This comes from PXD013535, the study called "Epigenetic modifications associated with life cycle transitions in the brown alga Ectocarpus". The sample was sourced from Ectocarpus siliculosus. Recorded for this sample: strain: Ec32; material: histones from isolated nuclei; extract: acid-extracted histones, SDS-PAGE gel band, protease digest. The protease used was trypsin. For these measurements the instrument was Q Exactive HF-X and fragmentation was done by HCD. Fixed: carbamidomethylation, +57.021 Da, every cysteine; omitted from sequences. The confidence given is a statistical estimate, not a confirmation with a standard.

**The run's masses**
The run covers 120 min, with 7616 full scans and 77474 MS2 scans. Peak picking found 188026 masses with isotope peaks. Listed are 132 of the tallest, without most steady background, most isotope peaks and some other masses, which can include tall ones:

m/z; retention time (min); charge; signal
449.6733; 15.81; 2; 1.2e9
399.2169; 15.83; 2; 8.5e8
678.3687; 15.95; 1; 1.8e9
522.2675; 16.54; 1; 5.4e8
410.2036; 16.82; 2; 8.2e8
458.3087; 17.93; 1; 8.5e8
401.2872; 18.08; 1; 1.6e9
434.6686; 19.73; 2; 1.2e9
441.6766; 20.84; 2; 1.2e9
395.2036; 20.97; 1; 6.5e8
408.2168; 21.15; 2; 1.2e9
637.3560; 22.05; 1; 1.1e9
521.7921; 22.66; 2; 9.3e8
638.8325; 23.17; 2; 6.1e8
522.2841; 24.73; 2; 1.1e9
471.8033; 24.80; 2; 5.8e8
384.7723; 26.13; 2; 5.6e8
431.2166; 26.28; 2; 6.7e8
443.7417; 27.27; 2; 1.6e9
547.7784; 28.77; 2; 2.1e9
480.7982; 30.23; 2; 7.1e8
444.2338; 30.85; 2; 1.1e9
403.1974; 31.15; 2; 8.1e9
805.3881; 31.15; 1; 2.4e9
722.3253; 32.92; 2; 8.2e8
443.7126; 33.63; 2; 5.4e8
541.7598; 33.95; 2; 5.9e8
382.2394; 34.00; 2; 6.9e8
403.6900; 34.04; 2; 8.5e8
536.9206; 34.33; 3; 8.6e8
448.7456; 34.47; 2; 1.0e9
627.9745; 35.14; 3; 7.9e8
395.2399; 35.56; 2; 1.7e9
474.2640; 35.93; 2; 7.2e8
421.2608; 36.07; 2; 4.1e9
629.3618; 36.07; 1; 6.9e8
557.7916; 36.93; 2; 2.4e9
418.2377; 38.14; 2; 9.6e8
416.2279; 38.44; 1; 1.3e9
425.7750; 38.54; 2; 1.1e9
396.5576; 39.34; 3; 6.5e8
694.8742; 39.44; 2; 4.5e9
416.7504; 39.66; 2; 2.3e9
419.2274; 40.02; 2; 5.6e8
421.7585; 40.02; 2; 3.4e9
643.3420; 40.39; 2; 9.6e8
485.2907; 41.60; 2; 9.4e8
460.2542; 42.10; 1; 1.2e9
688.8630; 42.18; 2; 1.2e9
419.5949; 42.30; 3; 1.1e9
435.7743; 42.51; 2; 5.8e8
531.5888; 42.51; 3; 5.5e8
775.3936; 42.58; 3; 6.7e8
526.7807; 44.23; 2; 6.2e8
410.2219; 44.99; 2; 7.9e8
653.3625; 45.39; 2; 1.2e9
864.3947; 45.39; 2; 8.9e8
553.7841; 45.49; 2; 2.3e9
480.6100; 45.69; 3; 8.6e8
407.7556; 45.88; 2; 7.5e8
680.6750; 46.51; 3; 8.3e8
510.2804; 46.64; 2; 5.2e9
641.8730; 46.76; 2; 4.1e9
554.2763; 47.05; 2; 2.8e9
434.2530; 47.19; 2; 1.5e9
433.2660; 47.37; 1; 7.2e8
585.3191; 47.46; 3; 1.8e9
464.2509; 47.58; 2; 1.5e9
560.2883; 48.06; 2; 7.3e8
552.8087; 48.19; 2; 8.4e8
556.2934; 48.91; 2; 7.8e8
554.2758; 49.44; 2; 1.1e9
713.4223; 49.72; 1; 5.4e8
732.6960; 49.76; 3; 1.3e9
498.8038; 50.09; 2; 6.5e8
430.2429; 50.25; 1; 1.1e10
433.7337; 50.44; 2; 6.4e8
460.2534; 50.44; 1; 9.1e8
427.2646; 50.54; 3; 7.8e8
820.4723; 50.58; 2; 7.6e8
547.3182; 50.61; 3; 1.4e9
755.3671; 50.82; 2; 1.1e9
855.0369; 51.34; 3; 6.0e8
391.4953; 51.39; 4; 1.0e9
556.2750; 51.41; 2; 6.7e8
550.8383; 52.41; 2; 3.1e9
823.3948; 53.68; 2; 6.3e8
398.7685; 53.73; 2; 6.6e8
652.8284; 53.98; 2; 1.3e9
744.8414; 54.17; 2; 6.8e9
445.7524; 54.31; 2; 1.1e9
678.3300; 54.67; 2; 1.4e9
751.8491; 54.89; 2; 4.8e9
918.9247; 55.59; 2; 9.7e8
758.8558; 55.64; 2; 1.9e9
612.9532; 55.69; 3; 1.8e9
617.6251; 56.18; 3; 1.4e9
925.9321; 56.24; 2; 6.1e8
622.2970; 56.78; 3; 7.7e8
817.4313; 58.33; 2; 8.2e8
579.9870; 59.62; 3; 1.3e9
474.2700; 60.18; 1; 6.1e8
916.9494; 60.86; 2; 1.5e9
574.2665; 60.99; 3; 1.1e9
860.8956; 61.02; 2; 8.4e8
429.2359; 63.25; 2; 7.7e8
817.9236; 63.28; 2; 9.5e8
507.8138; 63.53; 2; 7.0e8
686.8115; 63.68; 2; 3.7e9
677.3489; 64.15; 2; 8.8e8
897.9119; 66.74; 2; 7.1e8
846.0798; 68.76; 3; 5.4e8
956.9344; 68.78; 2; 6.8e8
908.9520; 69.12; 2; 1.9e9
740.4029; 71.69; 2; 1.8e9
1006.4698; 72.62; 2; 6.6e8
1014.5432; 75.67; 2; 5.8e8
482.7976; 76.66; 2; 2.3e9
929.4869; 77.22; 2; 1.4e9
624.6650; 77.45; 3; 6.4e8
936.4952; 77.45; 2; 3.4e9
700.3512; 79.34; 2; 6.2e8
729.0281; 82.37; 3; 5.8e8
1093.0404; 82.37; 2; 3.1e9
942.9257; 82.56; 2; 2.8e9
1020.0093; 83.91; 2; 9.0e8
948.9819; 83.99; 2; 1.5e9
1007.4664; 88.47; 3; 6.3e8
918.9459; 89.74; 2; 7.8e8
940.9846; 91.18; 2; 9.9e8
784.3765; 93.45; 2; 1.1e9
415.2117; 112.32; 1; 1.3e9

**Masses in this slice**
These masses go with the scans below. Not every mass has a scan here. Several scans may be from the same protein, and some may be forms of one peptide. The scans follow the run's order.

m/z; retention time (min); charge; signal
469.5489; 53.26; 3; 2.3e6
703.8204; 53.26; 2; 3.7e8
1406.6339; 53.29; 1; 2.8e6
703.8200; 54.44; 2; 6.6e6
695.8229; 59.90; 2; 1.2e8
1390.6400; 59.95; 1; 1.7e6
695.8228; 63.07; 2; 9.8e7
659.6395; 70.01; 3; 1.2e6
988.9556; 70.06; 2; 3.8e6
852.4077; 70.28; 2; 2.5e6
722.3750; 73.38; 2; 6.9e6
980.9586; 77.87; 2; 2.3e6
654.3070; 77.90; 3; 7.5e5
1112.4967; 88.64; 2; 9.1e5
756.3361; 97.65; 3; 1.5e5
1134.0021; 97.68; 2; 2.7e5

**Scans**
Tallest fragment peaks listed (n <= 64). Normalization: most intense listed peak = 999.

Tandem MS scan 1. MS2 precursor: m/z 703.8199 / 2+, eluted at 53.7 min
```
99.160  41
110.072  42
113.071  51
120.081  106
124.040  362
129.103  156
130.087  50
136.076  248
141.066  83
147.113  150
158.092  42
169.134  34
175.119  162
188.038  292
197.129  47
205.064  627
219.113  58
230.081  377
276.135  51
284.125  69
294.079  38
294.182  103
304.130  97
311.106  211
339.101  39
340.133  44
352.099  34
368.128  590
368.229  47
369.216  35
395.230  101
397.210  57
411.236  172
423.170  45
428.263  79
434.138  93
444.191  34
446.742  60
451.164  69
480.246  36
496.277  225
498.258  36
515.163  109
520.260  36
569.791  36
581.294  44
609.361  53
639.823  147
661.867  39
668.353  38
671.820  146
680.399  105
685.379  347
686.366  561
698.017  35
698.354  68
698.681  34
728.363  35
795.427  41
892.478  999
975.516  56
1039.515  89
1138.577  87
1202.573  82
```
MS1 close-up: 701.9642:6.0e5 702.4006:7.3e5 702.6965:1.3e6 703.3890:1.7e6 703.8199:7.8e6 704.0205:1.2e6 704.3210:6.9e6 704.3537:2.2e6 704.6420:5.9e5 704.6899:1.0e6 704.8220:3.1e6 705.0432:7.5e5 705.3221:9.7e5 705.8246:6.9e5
Annotation: 892.478 is y8 | 205.064 is b2 | 368.128 is b3 | 136.076 is Y immonium | 496.277 is y4 | 311.106 is internal M[Oxidation]Y | 129.103 is y1-H2O | 147.113 is y1 | 671.820 is precursor-CH4SO²⁺ | 515.163 is b4 | 120.081 is F immonium | 680.399 is y6 | 294.182 is y2 | 395.230 is y3 | 304.130 is b3-CH4SO | 1039.515 is y9 | 1138.577 is y10-CH4SO | 141.066 is b2-CH4SO | 1202.573 is y10 | 451.164 is b4-CH4SO | 284.125 is internal PDA | 446.742 is y8²⁺ | 397.210 is internal PDAI | 975.516 is y9-CH4SO | 609.361 is y5 | 130.087 is y1-NH3 | 340.133 is a3 | 795.427 is y7 | 520.260 is y9²⁺ | 498.258 is internal PDAIT
First choice: GM[Oxidation]YM[Oxidation]PDAITTFK
Posterior probability: 0.99
Other possibilities: none found
From: Alkaline phosphatase (Esi_0016_0048, D7FLI4)

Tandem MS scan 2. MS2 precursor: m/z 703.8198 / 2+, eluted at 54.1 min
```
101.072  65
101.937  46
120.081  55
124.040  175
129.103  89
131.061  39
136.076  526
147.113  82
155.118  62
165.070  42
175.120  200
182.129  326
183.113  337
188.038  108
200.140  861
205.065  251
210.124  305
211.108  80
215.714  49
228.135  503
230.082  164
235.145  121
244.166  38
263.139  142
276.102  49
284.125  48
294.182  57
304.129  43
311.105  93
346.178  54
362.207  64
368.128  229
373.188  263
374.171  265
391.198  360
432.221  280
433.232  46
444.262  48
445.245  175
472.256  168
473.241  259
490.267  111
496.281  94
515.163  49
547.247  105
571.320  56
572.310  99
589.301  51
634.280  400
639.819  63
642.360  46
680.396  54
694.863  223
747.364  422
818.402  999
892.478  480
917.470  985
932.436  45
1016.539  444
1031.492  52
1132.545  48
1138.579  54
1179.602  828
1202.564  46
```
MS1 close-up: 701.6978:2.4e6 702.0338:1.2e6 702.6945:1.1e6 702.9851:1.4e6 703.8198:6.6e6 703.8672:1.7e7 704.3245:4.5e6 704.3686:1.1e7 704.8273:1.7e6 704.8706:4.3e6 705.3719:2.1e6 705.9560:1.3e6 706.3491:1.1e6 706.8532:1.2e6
Same precursor as scan 1 and at about the same time. Shared peaks include that scan's b2, b3, b4, y1, y2, y4, y6 and y8.
Annotation: 136.076 is Y immonium | 892.478 is y8 | 205.065 is b2 | 368.128 is b3 | 496.281 is y4 | 129.103 is y1-H2O | 147.113 is y1 | 294.182 is y2 | 120.081 is F immonium | 1138.579 is y10-CH4SO | 680.396 is y6 | 515.163 is b4 | 304.129 is b3-CH4SO
First choice: GM[Oxidation]YM[Oxidation]PDAITTFK
Posterior probability: 0.90
Other possibilities: none found
From: Alkaline phosphatase (Esi_0016_0048, D7FLI4)
Apparently also in the isolation window: QVYVVALSDQER (2+, m/z 703.87): 175.120 is y1 | 228.135 is b2 | 391.198 is b3 | 432.221 is y3 | 490.267 is b4 | 547.247 is y4 | 634.280 is y5 | 747.364 is y6 | 818.402 is y7 | 917.470 is y8 | 1016.539 is y9 | 1179.602 is y10

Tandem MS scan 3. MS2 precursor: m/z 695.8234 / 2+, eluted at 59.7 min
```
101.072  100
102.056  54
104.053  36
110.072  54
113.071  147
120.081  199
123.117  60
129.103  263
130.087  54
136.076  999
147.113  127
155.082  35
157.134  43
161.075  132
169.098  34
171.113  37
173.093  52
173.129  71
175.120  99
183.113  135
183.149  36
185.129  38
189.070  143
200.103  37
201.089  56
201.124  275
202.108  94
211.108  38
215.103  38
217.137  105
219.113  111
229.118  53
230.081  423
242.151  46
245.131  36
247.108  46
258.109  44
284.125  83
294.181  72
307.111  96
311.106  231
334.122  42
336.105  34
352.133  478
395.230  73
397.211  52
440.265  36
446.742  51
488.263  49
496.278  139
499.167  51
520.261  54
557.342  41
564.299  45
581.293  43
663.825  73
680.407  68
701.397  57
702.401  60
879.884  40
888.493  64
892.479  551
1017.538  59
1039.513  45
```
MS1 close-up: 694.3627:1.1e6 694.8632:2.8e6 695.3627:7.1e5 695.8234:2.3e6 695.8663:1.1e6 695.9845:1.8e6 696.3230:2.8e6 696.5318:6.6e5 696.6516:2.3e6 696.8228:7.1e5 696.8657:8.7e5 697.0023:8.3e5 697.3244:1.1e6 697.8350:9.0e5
Compared with scan 2, this peptide measures about 15.99 Da lighter. Shared peaks include that scan's y1, y2, y4 and y8. Moved by the same mass: that scan's b2 to 189.070, b3 to 352.133, b4 to 499.167.
Annotation: 136.076 is Y immonium | 892.479 is y8 | 352.133 is b3 | 129.103 is y1-H2O | 311.106 is internal YM[Oxidation] | 120.081 is F immonium | 189.070 is b2 | 496.278 is y4 | 161.075 is a2 | 147.113 is y1 | 284.125 is internal PDA | 663.825 is precursor-CH4SO²⁺ | 395.230 is y3 | 294.181 is y2 | 520.261 is y9²⁺ | 130.087 is y1-NH3 | 397.211 is internal PDAI | 499.167 is b4 | 446.742 is y8²⁺ | 488.263 is y9-CH4SO²⁺ | 1039.513 is y9 | 157.134 is internal AI-CO | 334.122 is b3-H2O | 185.129 is internal AI | 104.053 is M immonium
First choice: GMYM[Oxidation]PDAITTFK
Posterior probability: 0.99
Other possibilities: none found
From: Alkaline phosphatase (Esi_0016_0048, D7FLI4)

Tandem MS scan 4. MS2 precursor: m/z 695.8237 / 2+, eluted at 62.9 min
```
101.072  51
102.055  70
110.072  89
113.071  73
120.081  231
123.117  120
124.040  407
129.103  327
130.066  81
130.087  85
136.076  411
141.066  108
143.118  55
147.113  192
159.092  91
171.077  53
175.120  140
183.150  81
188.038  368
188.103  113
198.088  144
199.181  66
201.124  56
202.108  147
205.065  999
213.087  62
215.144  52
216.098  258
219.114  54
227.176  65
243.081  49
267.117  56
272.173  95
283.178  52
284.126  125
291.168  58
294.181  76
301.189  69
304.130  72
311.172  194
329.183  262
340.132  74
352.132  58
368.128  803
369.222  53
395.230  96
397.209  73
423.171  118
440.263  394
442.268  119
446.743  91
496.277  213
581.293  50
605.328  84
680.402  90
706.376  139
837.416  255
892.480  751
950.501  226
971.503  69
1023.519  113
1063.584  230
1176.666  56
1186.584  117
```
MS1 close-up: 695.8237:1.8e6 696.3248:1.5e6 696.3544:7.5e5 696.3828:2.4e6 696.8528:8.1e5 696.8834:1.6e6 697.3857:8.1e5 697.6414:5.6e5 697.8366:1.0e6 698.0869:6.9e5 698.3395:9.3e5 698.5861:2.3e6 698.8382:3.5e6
Same precursor as scan 3, but 3 min later. A modification may sit on another residue here, which would move the fragments between the two sites. Recurring here: that scan's y1, y2, y3, y4, y8 and y8²⁺.
Annotation: 205.065 is b2 | 368.128 is b3 | 892.480 is y8 | 136.076 is Y immonium | 129.103 is y1-H2O | 120.081 is F immonium | 496.277 is y4 | 147.113 is y1 | 284.126 is internal PDA | 1186.584 is y10 | 1023.519 is y9 | 141.066 is b2-CH4SO | 395.230 is y3 | 446.743 is y8²⁺ | 680.402 is y6 | 130.087 is y1-NH3 | 294.181 is y2 | 340.132 is a3 | 397.209 is internal PDAI | 304.130 is b3-CH4SO | 213.087 is internal PD
First choice: GM[Oxidation]YMPDAITTFK
Posterior probability: 0.99
Other possibilities: none found
From: Alkaline phosphatase (Esi_0016_0048, D7FLI4)
Apparently also in the isolation window: NTILIMTSNLGSK (2+, m/z 696.38): 216.098 is b2 | 291.168 is y3 | 329.183 is b3 | 442.268 is b4 | 605.328 is y6 | 706.376 is y7 | 837.416 is y8 | 950.501 is y9 | 1063.584 is y10 | 1176.666 is y11

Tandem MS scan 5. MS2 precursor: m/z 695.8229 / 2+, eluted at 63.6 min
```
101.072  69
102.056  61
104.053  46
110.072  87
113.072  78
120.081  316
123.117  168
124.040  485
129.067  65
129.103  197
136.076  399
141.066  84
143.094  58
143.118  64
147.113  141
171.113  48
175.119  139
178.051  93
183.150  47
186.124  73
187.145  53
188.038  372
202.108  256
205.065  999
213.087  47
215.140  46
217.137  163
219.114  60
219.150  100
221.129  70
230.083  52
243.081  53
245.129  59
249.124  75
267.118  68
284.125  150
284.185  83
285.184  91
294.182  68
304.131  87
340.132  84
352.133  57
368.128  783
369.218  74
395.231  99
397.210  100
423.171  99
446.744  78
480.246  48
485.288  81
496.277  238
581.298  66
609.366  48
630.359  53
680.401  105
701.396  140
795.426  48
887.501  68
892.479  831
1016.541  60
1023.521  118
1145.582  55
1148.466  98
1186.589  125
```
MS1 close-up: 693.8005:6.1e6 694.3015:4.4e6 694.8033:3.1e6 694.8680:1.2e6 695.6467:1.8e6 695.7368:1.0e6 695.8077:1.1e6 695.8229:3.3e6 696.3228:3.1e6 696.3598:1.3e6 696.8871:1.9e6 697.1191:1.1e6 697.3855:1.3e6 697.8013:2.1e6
The same precursor as scan 3, but 4 min later. A modification may sit on another residue here, which would move the fragments between the two sites. Shared peaks include scan 3's y1, y2, y3, y4, y8 and y8²⁺.
Annotation: 205.065 is b2 | 892.479 is y8 | 368.128 is b3 | 136.076 is Y immonium | 120.081 is F immonium | 496.277 is y4 | 129.103 is y1-H2O | 284.125 is internal PDA | 147.113 is y1 | 1186.589 is y10 | 1023.521 is y9 | 680.401 is y6 | 397.210 is internal PDAI | 395.231 is y3 | 304.131 is b3-CH4SO | 340.132 is a3 | 141.066 is b2-CH4SO | 446.744 is y8²⁺ | 249.124 is internal TF | 221.129 is internal TF-CO | 294.182 is y2 | 187.145 is internal IT-CO | 609.366 is y5 | 795.426 is y7 | 213.087 is internal PD | 104.053 is M immonium | 215.140 is internal IT
First choice: GM[Oxidation]YMPDAITTFK
Posterior probability: 0.99
Other possibilities: none found
From: Alkaline phosphatase (Esi_0016_0048, D7FLI4)

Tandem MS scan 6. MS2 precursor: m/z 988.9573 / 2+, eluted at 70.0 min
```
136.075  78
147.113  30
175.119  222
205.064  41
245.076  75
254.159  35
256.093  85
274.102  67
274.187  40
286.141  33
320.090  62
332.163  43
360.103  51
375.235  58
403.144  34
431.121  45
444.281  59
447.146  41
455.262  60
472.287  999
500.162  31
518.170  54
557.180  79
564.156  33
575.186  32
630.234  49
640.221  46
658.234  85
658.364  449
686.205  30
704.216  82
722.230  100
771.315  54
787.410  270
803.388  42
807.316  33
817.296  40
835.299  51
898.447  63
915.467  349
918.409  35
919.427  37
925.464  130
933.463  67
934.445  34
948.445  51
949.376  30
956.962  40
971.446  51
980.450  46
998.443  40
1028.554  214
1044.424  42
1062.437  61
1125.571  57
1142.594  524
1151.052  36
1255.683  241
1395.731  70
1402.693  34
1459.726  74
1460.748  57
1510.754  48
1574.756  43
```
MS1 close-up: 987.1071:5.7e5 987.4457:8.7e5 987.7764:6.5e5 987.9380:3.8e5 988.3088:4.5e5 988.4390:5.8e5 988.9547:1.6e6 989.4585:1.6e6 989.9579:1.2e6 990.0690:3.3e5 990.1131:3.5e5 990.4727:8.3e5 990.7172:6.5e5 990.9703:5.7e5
Annotation: 472.287 is y4 | 1142.594 is y9 | 658.364 is y5 | 915.467 is y7 | 787.410 is y6 | 1255.683 is y10 | 175.119 is y1 | 1028.554 is y8 | 722.230 is b7 | 256.093 is b3-H2O | 658.234 is b7-CH4SO | 704.216 is b7-H2O | 557.180 is b6-H2O | 245.076 is internal DE | 1459.726 is y12 | 1395.731 is y12-CH4SO | 274.102 is b3 | 898.447 is y7-NH3 | 320.090 is internal DGM[Oxidation] | 1062.437 is b10 | 455.262 is y4-NH3 | 375.235 is y3 | 1125.571 is y9-NH3 | 518.170 is b5 | 771.315 is b8-CH4SO | 835.299 is b8 | 360.103 is internal DED | 1510.754 is y13-CH4SO | 980.450 is precursor-NH3²⁺ | 1574.756 is y13 | 1044.424 is b10-H2O | 205.064 is internal GM[Oxidation] | 274.187 is y2 | 998.443 is b10-CH4SO | 817.296 is b8-H2O | 1402.693 is y11 | 403.144 is b4 | 807.316 is a8 | 575.186 is b6 | 500.162 is b5-H2O
First choice: ASDEDGM[Oxidation]INLQEWPTVR
Posterior probability: 0.99
Other possibilities: none found
From: Alkaline phosphatase (Esi_0016_0048, D7FLI4)

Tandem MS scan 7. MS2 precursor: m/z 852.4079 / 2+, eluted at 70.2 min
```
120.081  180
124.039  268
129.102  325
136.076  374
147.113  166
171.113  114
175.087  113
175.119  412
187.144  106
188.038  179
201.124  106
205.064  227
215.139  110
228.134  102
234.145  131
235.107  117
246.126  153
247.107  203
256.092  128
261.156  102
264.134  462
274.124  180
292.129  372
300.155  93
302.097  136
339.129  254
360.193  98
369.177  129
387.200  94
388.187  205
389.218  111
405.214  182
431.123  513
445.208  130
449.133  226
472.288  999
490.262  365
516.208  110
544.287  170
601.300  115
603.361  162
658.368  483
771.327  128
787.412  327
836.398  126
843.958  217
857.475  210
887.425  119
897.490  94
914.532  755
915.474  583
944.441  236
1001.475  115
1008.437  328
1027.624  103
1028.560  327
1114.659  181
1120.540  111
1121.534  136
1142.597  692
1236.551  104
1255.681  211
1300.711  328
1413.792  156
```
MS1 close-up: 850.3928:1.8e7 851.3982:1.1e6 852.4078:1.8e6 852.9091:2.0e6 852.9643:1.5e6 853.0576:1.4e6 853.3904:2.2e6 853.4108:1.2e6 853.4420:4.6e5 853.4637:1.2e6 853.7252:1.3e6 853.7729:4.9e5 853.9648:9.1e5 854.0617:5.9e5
Relative to scan 6, the neutral mass is about 273.10 Da lighter. Recurring here: scan 6's y1, y4, y5, y6, y7, y8, y9 and y10. Shifted by that mass: scan 6's b7 to 449.133 (b4 here).
Annotation: 472.288 is y4 | 1142.597 is y9 | 915.474 is y7 | 431.123 is b4-H2O | 658.368 is y5 | 175.119 is y1 | 1028.560 is y8 | 787.412 is y6 | 449.133 is b4 | 1255.681 is y10 | 302.097 is b3
First choice: EDGM[Oxidation]INLQEWPTVR
Posterior probability: 0.99
Other possibilities: none found
From: Alkaline phosphatase (Esi_0016_0048, D7FLI4)

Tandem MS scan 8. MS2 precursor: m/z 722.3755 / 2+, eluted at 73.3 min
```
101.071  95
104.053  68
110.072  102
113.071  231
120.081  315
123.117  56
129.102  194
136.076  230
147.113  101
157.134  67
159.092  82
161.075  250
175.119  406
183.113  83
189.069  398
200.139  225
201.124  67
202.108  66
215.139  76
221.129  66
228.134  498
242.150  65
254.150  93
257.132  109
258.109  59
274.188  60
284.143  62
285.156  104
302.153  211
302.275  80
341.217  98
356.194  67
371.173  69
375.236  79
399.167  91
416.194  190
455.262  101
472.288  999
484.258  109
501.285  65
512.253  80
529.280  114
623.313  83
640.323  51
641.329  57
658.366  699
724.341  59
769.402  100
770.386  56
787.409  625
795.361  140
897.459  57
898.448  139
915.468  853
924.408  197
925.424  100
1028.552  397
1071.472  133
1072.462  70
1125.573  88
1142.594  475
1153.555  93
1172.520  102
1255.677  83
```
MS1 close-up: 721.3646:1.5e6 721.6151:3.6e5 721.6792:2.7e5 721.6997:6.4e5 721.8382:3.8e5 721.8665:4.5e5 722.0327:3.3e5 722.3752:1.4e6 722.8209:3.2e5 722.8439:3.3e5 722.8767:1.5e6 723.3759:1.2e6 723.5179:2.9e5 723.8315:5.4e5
Against scan 7, this peptide measures about 260.06 Da lighter. Recurring here: that scan's y1, y4, y5, y6, y7, y8, y9 and y10. Shifted by that mass: that scan's b4 to 189.069 (b2 here).
Annotation: 472.288 is y4 | 915.468 is y7 | 658.366 is y5 | 787.409 is y6 | 228.134 is internal IN | 1142.594 is y9 | 175.119 is y1 | 189.069 is b2 | 1028.552 is y8 | 161.075 is a2 | 200.139 is internal IN-CO | 302.153 is b3 | 416.194 is b4 | 898.448 is y7-NH3 | 529.280 is b5 | 484.258 is internal WPTV | 455.262 is y4-NH3 | 769.402 is y6-H2O | 341.217 is internal INL | 101.071 is Q immonium | 399.167 is b4-NH3 | 1125.573 is y9-NH3 | 1255.677 is y10 | 183.113 is internal TV-H2O | 159.092 is W immonium | 512.253 is b5-NH3 | 375.236 is y3 | 104.053 is M immonium | 201.124 is internal TV | 356.194 is internal NLQ | 242.150 is internal LQ | 501.285 is a5 | 284.143 is b3-H2O | 274.188 is y2 | 258.109 is internal QE | 897.459 is y7-H2O | 770.386 is y6-NH3
First choice: GMINLQEWPTVR
Posterior probability: 0.99
Other possibilities: none found
From: Alkaline phosphatase (Esi_0016_0048, D7FLI4)

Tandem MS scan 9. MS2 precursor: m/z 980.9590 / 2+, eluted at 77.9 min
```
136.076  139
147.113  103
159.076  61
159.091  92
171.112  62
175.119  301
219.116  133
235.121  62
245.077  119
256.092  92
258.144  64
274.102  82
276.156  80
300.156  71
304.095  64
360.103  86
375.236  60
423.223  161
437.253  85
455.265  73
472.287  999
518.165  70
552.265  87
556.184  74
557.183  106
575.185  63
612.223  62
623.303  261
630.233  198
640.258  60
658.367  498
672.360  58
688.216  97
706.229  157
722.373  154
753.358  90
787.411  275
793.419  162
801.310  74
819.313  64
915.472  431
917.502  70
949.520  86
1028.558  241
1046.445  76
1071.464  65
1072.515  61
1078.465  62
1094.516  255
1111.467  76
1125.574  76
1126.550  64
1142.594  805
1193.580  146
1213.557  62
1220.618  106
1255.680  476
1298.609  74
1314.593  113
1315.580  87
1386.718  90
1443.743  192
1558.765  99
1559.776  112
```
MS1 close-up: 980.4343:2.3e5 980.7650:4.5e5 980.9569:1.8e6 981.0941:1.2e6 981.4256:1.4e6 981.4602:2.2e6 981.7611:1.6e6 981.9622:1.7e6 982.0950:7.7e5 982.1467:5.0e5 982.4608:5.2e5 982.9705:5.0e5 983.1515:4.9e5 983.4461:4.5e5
Relative to scan 6, this peptide measures about 16.00 Da lighter. Shared peaks include scan 6's y3, y4, y5, y6, y7, y8, y9 and y10. Shifted by that mass: scan 6's b7 to 706.229, b8 to 819.313, b10 to 1046.445, y11 to 1386.718, y12 to 1443.743.
Annotation: 472.287 is y4 | 1142.594 is y9 | 658.367 is y5 | 1255.680 is y10 | 915.472 is y7 | 175.119 is y1 | 787.411 is y6 | 1028.558 is y8 | 1443.743 is y12 | 706.229 is b7 | 722.373 is y12²⁺ | 245.077 is internal DE | 1559.776 is y13 iso1 | 557.183 is b6-H2O | 1558.765 is y13 | 688.216 is b7-H2O | 159.091 is W immonium | 256.092 is b3-H2O | 1386.718 is y11 | 360.103 is internal DED | 274.102 is b3 | 1046.445 is b10 | 1125.574 is y9-NH3 | 801.310 is b8-H2O | 455.265 is y4-NH3 | 518.165 is b5 | 304.095 is internal DGM | 819.313 is b8 | 575.185 is b6 | 159.076 is b2 | 375.236 is y3
First choice: ASDEDGMINLQEWPTVR
Posterior probability: 0.99
Other possibilities: none found
From: Alkaline phosphatase (Esi_0016_0048, D7FLI4)

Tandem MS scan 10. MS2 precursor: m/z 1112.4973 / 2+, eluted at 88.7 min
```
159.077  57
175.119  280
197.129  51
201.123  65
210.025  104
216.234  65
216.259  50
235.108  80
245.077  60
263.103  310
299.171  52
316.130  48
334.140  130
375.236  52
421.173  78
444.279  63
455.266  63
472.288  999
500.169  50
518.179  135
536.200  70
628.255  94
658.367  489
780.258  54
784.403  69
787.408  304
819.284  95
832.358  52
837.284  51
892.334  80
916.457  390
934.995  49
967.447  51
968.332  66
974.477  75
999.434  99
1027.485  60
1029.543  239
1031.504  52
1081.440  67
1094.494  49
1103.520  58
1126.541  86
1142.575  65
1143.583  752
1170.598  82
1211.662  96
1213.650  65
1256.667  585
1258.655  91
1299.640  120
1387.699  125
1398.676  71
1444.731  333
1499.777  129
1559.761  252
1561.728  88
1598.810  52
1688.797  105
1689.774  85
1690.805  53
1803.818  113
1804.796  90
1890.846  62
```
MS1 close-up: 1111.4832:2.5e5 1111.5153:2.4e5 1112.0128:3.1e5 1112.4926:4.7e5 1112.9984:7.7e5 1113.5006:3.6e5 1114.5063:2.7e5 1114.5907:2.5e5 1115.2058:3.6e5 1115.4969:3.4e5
Against scan 9, this peptide measures about 263.08 Da heavier. The peaks in common include scan 9's y1, y3, y4, y5 and y6.
Annotation: 472.288 is y4 | 1143.583 is y9 | 1256.667 is y10 | 658.367 is y5 | 916.457 is y7 | 1444.731 is y12 | 263.103 is b2 | 787.408 is y6 | 175.119 is y1 | 1559.761 is y13 | 1029.543 is y8 | 334.140 is b3 | 1387.699 is y11 | 1803.818 is y15 | 1688.797 is y14 | 819.284 is b8-H2O | 1126.541 is y9-NH3 | 235.108 is a2 | 421.173 is b4 | 536.200 is b5 | 968.332 is b9 | 201.123 is internal TV | 455.266 is y4-NH3 | 1890.846 is y16 | 245.077 is internal DE | 159.077 is internal AS | 375.236 is y3 | 837.284 is b8 | 316.130 is b3-H2O
First choice: FDASDEDGMINLQ[Deamidated]EWPTVR
Posterior probability: 0.99
Other possibilities: none found
From: Alkaline phosphatase (Esi_0016_0048, D7FLI4)

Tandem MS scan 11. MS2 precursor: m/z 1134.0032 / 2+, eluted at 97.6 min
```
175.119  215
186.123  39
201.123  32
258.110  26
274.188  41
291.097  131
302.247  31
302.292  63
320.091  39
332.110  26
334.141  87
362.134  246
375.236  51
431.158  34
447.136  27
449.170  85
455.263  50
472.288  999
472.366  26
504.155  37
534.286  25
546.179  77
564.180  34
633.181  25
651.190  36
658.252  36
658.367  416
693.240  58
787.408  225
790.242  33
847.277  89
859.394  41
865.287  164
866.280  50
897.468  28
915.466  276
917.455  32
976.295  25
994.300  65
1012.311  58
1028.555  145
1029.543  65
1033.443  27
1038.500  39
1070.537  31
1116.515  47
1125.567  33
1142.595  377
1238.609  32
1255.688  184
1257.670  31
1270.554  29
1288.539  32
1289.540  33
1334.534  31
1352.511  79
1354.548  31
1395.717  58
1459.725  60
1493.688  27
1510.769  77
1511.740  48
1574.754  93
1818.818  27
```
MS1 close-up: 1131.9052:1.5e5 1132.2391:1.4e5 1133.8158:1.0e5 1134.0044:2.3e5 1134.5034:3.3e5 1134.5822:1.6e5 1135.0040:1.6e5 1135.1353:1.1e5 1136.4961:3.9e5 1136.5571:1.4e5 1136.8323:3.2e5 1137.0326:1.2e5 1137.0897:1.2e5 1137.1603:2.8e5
Against scan 6, this peptide measures about 290.09 Da heavier. Shared peaks include that scan's y5, y6, y7, y8, y9, y10, y12 and y13. Moved by the same mass: scan 6's b4 to 693.240 (b6 here), b6 to 865.287 (b8 here), b7 to 1012.311 (b9 here), b10 to 1352.511 (b12 here).
Annotation: 472.288 is y4 | 658.367 is y5 | 1142.595 is y9 | 915.466 is y7 | 362.134 is b3 | 787.408 is y6 | 175.119 is y1 | 1255.688 is y10 | 865.287 is b8 | 1028.555 is y8 | 291.097 is b2 | 1574.754 is y13 | 847.277 is b8-H2O | 334.141 is a3 | 449.170 is b4 | 1352.511 is b12 | 1510.769 is y13-CH4SO | 546.179 is b5-H2O | 994.300 is b9-H2O | 1459.725 is y12 | 1012.311 is b9 | 693.240 is b6 | 375.236 is y3 | 455.263 is y4-NH3 | 274.188 is y2 | 320.091 is internal DGM[Oxidation] | 431.158 is b4-H2O | 1289.540 is b12-CH4SO iso1 | 1125.567 is y9-NH3 | 790.242 is b7-H2O | 201.123 is internal TV | 1288.539 is b12-CH4SO | 1334.534 is b12-H2O | 897.468 is y7-H2O | 1818.818 is y15 | 447.136 is internal SDED | 332.110 is internal SDE | 258.110 is internal QE
First choice: [Formyl]-FDASDEDGM[Oxidation]INLQEWPTVR
Posterior probability: 0.85
Other possibilities: something unlisted - 0.15
From: Alkaline phosphatase (Esi_0016_0048, D7FLI4)

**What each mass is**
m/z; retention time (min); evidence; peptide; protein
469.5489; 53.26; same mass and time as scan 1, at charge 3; GM[Oxidation]YM[Oxidation]PDAITTFK; Alkaline phosphatase (D7FLI4)
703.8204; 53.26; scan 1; GM[Oxidation]YM[Oxidation]PDAITTFK; Alkaline phosphatase (D7FLI4)
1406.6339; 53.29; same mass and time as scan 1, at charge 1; GM[Oxidation]YM[Oxidation]PDAITTFK; Alkaline phosphatase (D7FLI4)
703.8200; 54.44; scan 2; GM[Oxidation]YM[Oxidation]PDAITTFK; Alkaline phosphatase (D7FLI4)
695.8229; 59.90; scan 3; GMYM[Oxidation]PDAITTFK; Alkaline phosphatase (D7FLI4)
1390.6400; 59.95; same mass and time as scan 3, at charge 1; GMYM[Oxidation]PDAITTFK; Alkaline phosphatase (D7FLI4)
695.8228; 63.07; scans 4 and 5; GM[Oxidation]YMPDAITTFK; Alkaline phosphatase (D7FLI4)
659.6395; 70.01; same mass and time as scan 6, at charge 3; ASDEDGM[Oxidation]INLQEWPTVR; Alkaline phosphatase (D7FLI4)
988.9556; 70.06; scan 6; ASDEDGM[Oxidation]INLQEWPTVR; Alkaline phosphatase (D7FLI4)
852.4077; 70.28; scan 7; EDGM[Oxidation]INLQEWPTVR; Alkaline phosphatase (D7FLI4)
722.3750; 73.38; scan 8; GMINLQEWPTVR; Alkaline phosphatase (D7FLI4)
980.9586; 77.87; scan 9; ASDEDGMINLQEWPTVR; Alkaline phosphatase (D7FLI4)
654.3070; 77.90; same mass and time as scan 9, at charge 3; ASDEDGMINLQEWPTVR; Alkaline phosphatase (D7FLI4)
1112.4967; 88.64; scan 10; FDASDEDGMINLQ[Deamidated]EWPTVR; Alkaline phosphatase (D7FLI4)
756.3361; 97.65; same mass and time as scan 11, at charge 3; [Formyl]-FDASDEDGM[Oxidation]INLQEWPTVR; Alkaline phosphatase (D7FLI4)
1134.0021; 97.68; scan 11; [Formyl]-FDASDEDGM[Oxidation]INLQEWPTVR; Alkaline phosphatase (D7FLI4)

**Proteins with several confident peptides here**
- Scans 1, 2, 3, 4, 5, 6, 7, 8, 9, 10 and 11: 5 peptides of Alkaline phosphatase (Esi_0016_0048, D7FLI4). These scans cover residues 253-283 of its 503 residues.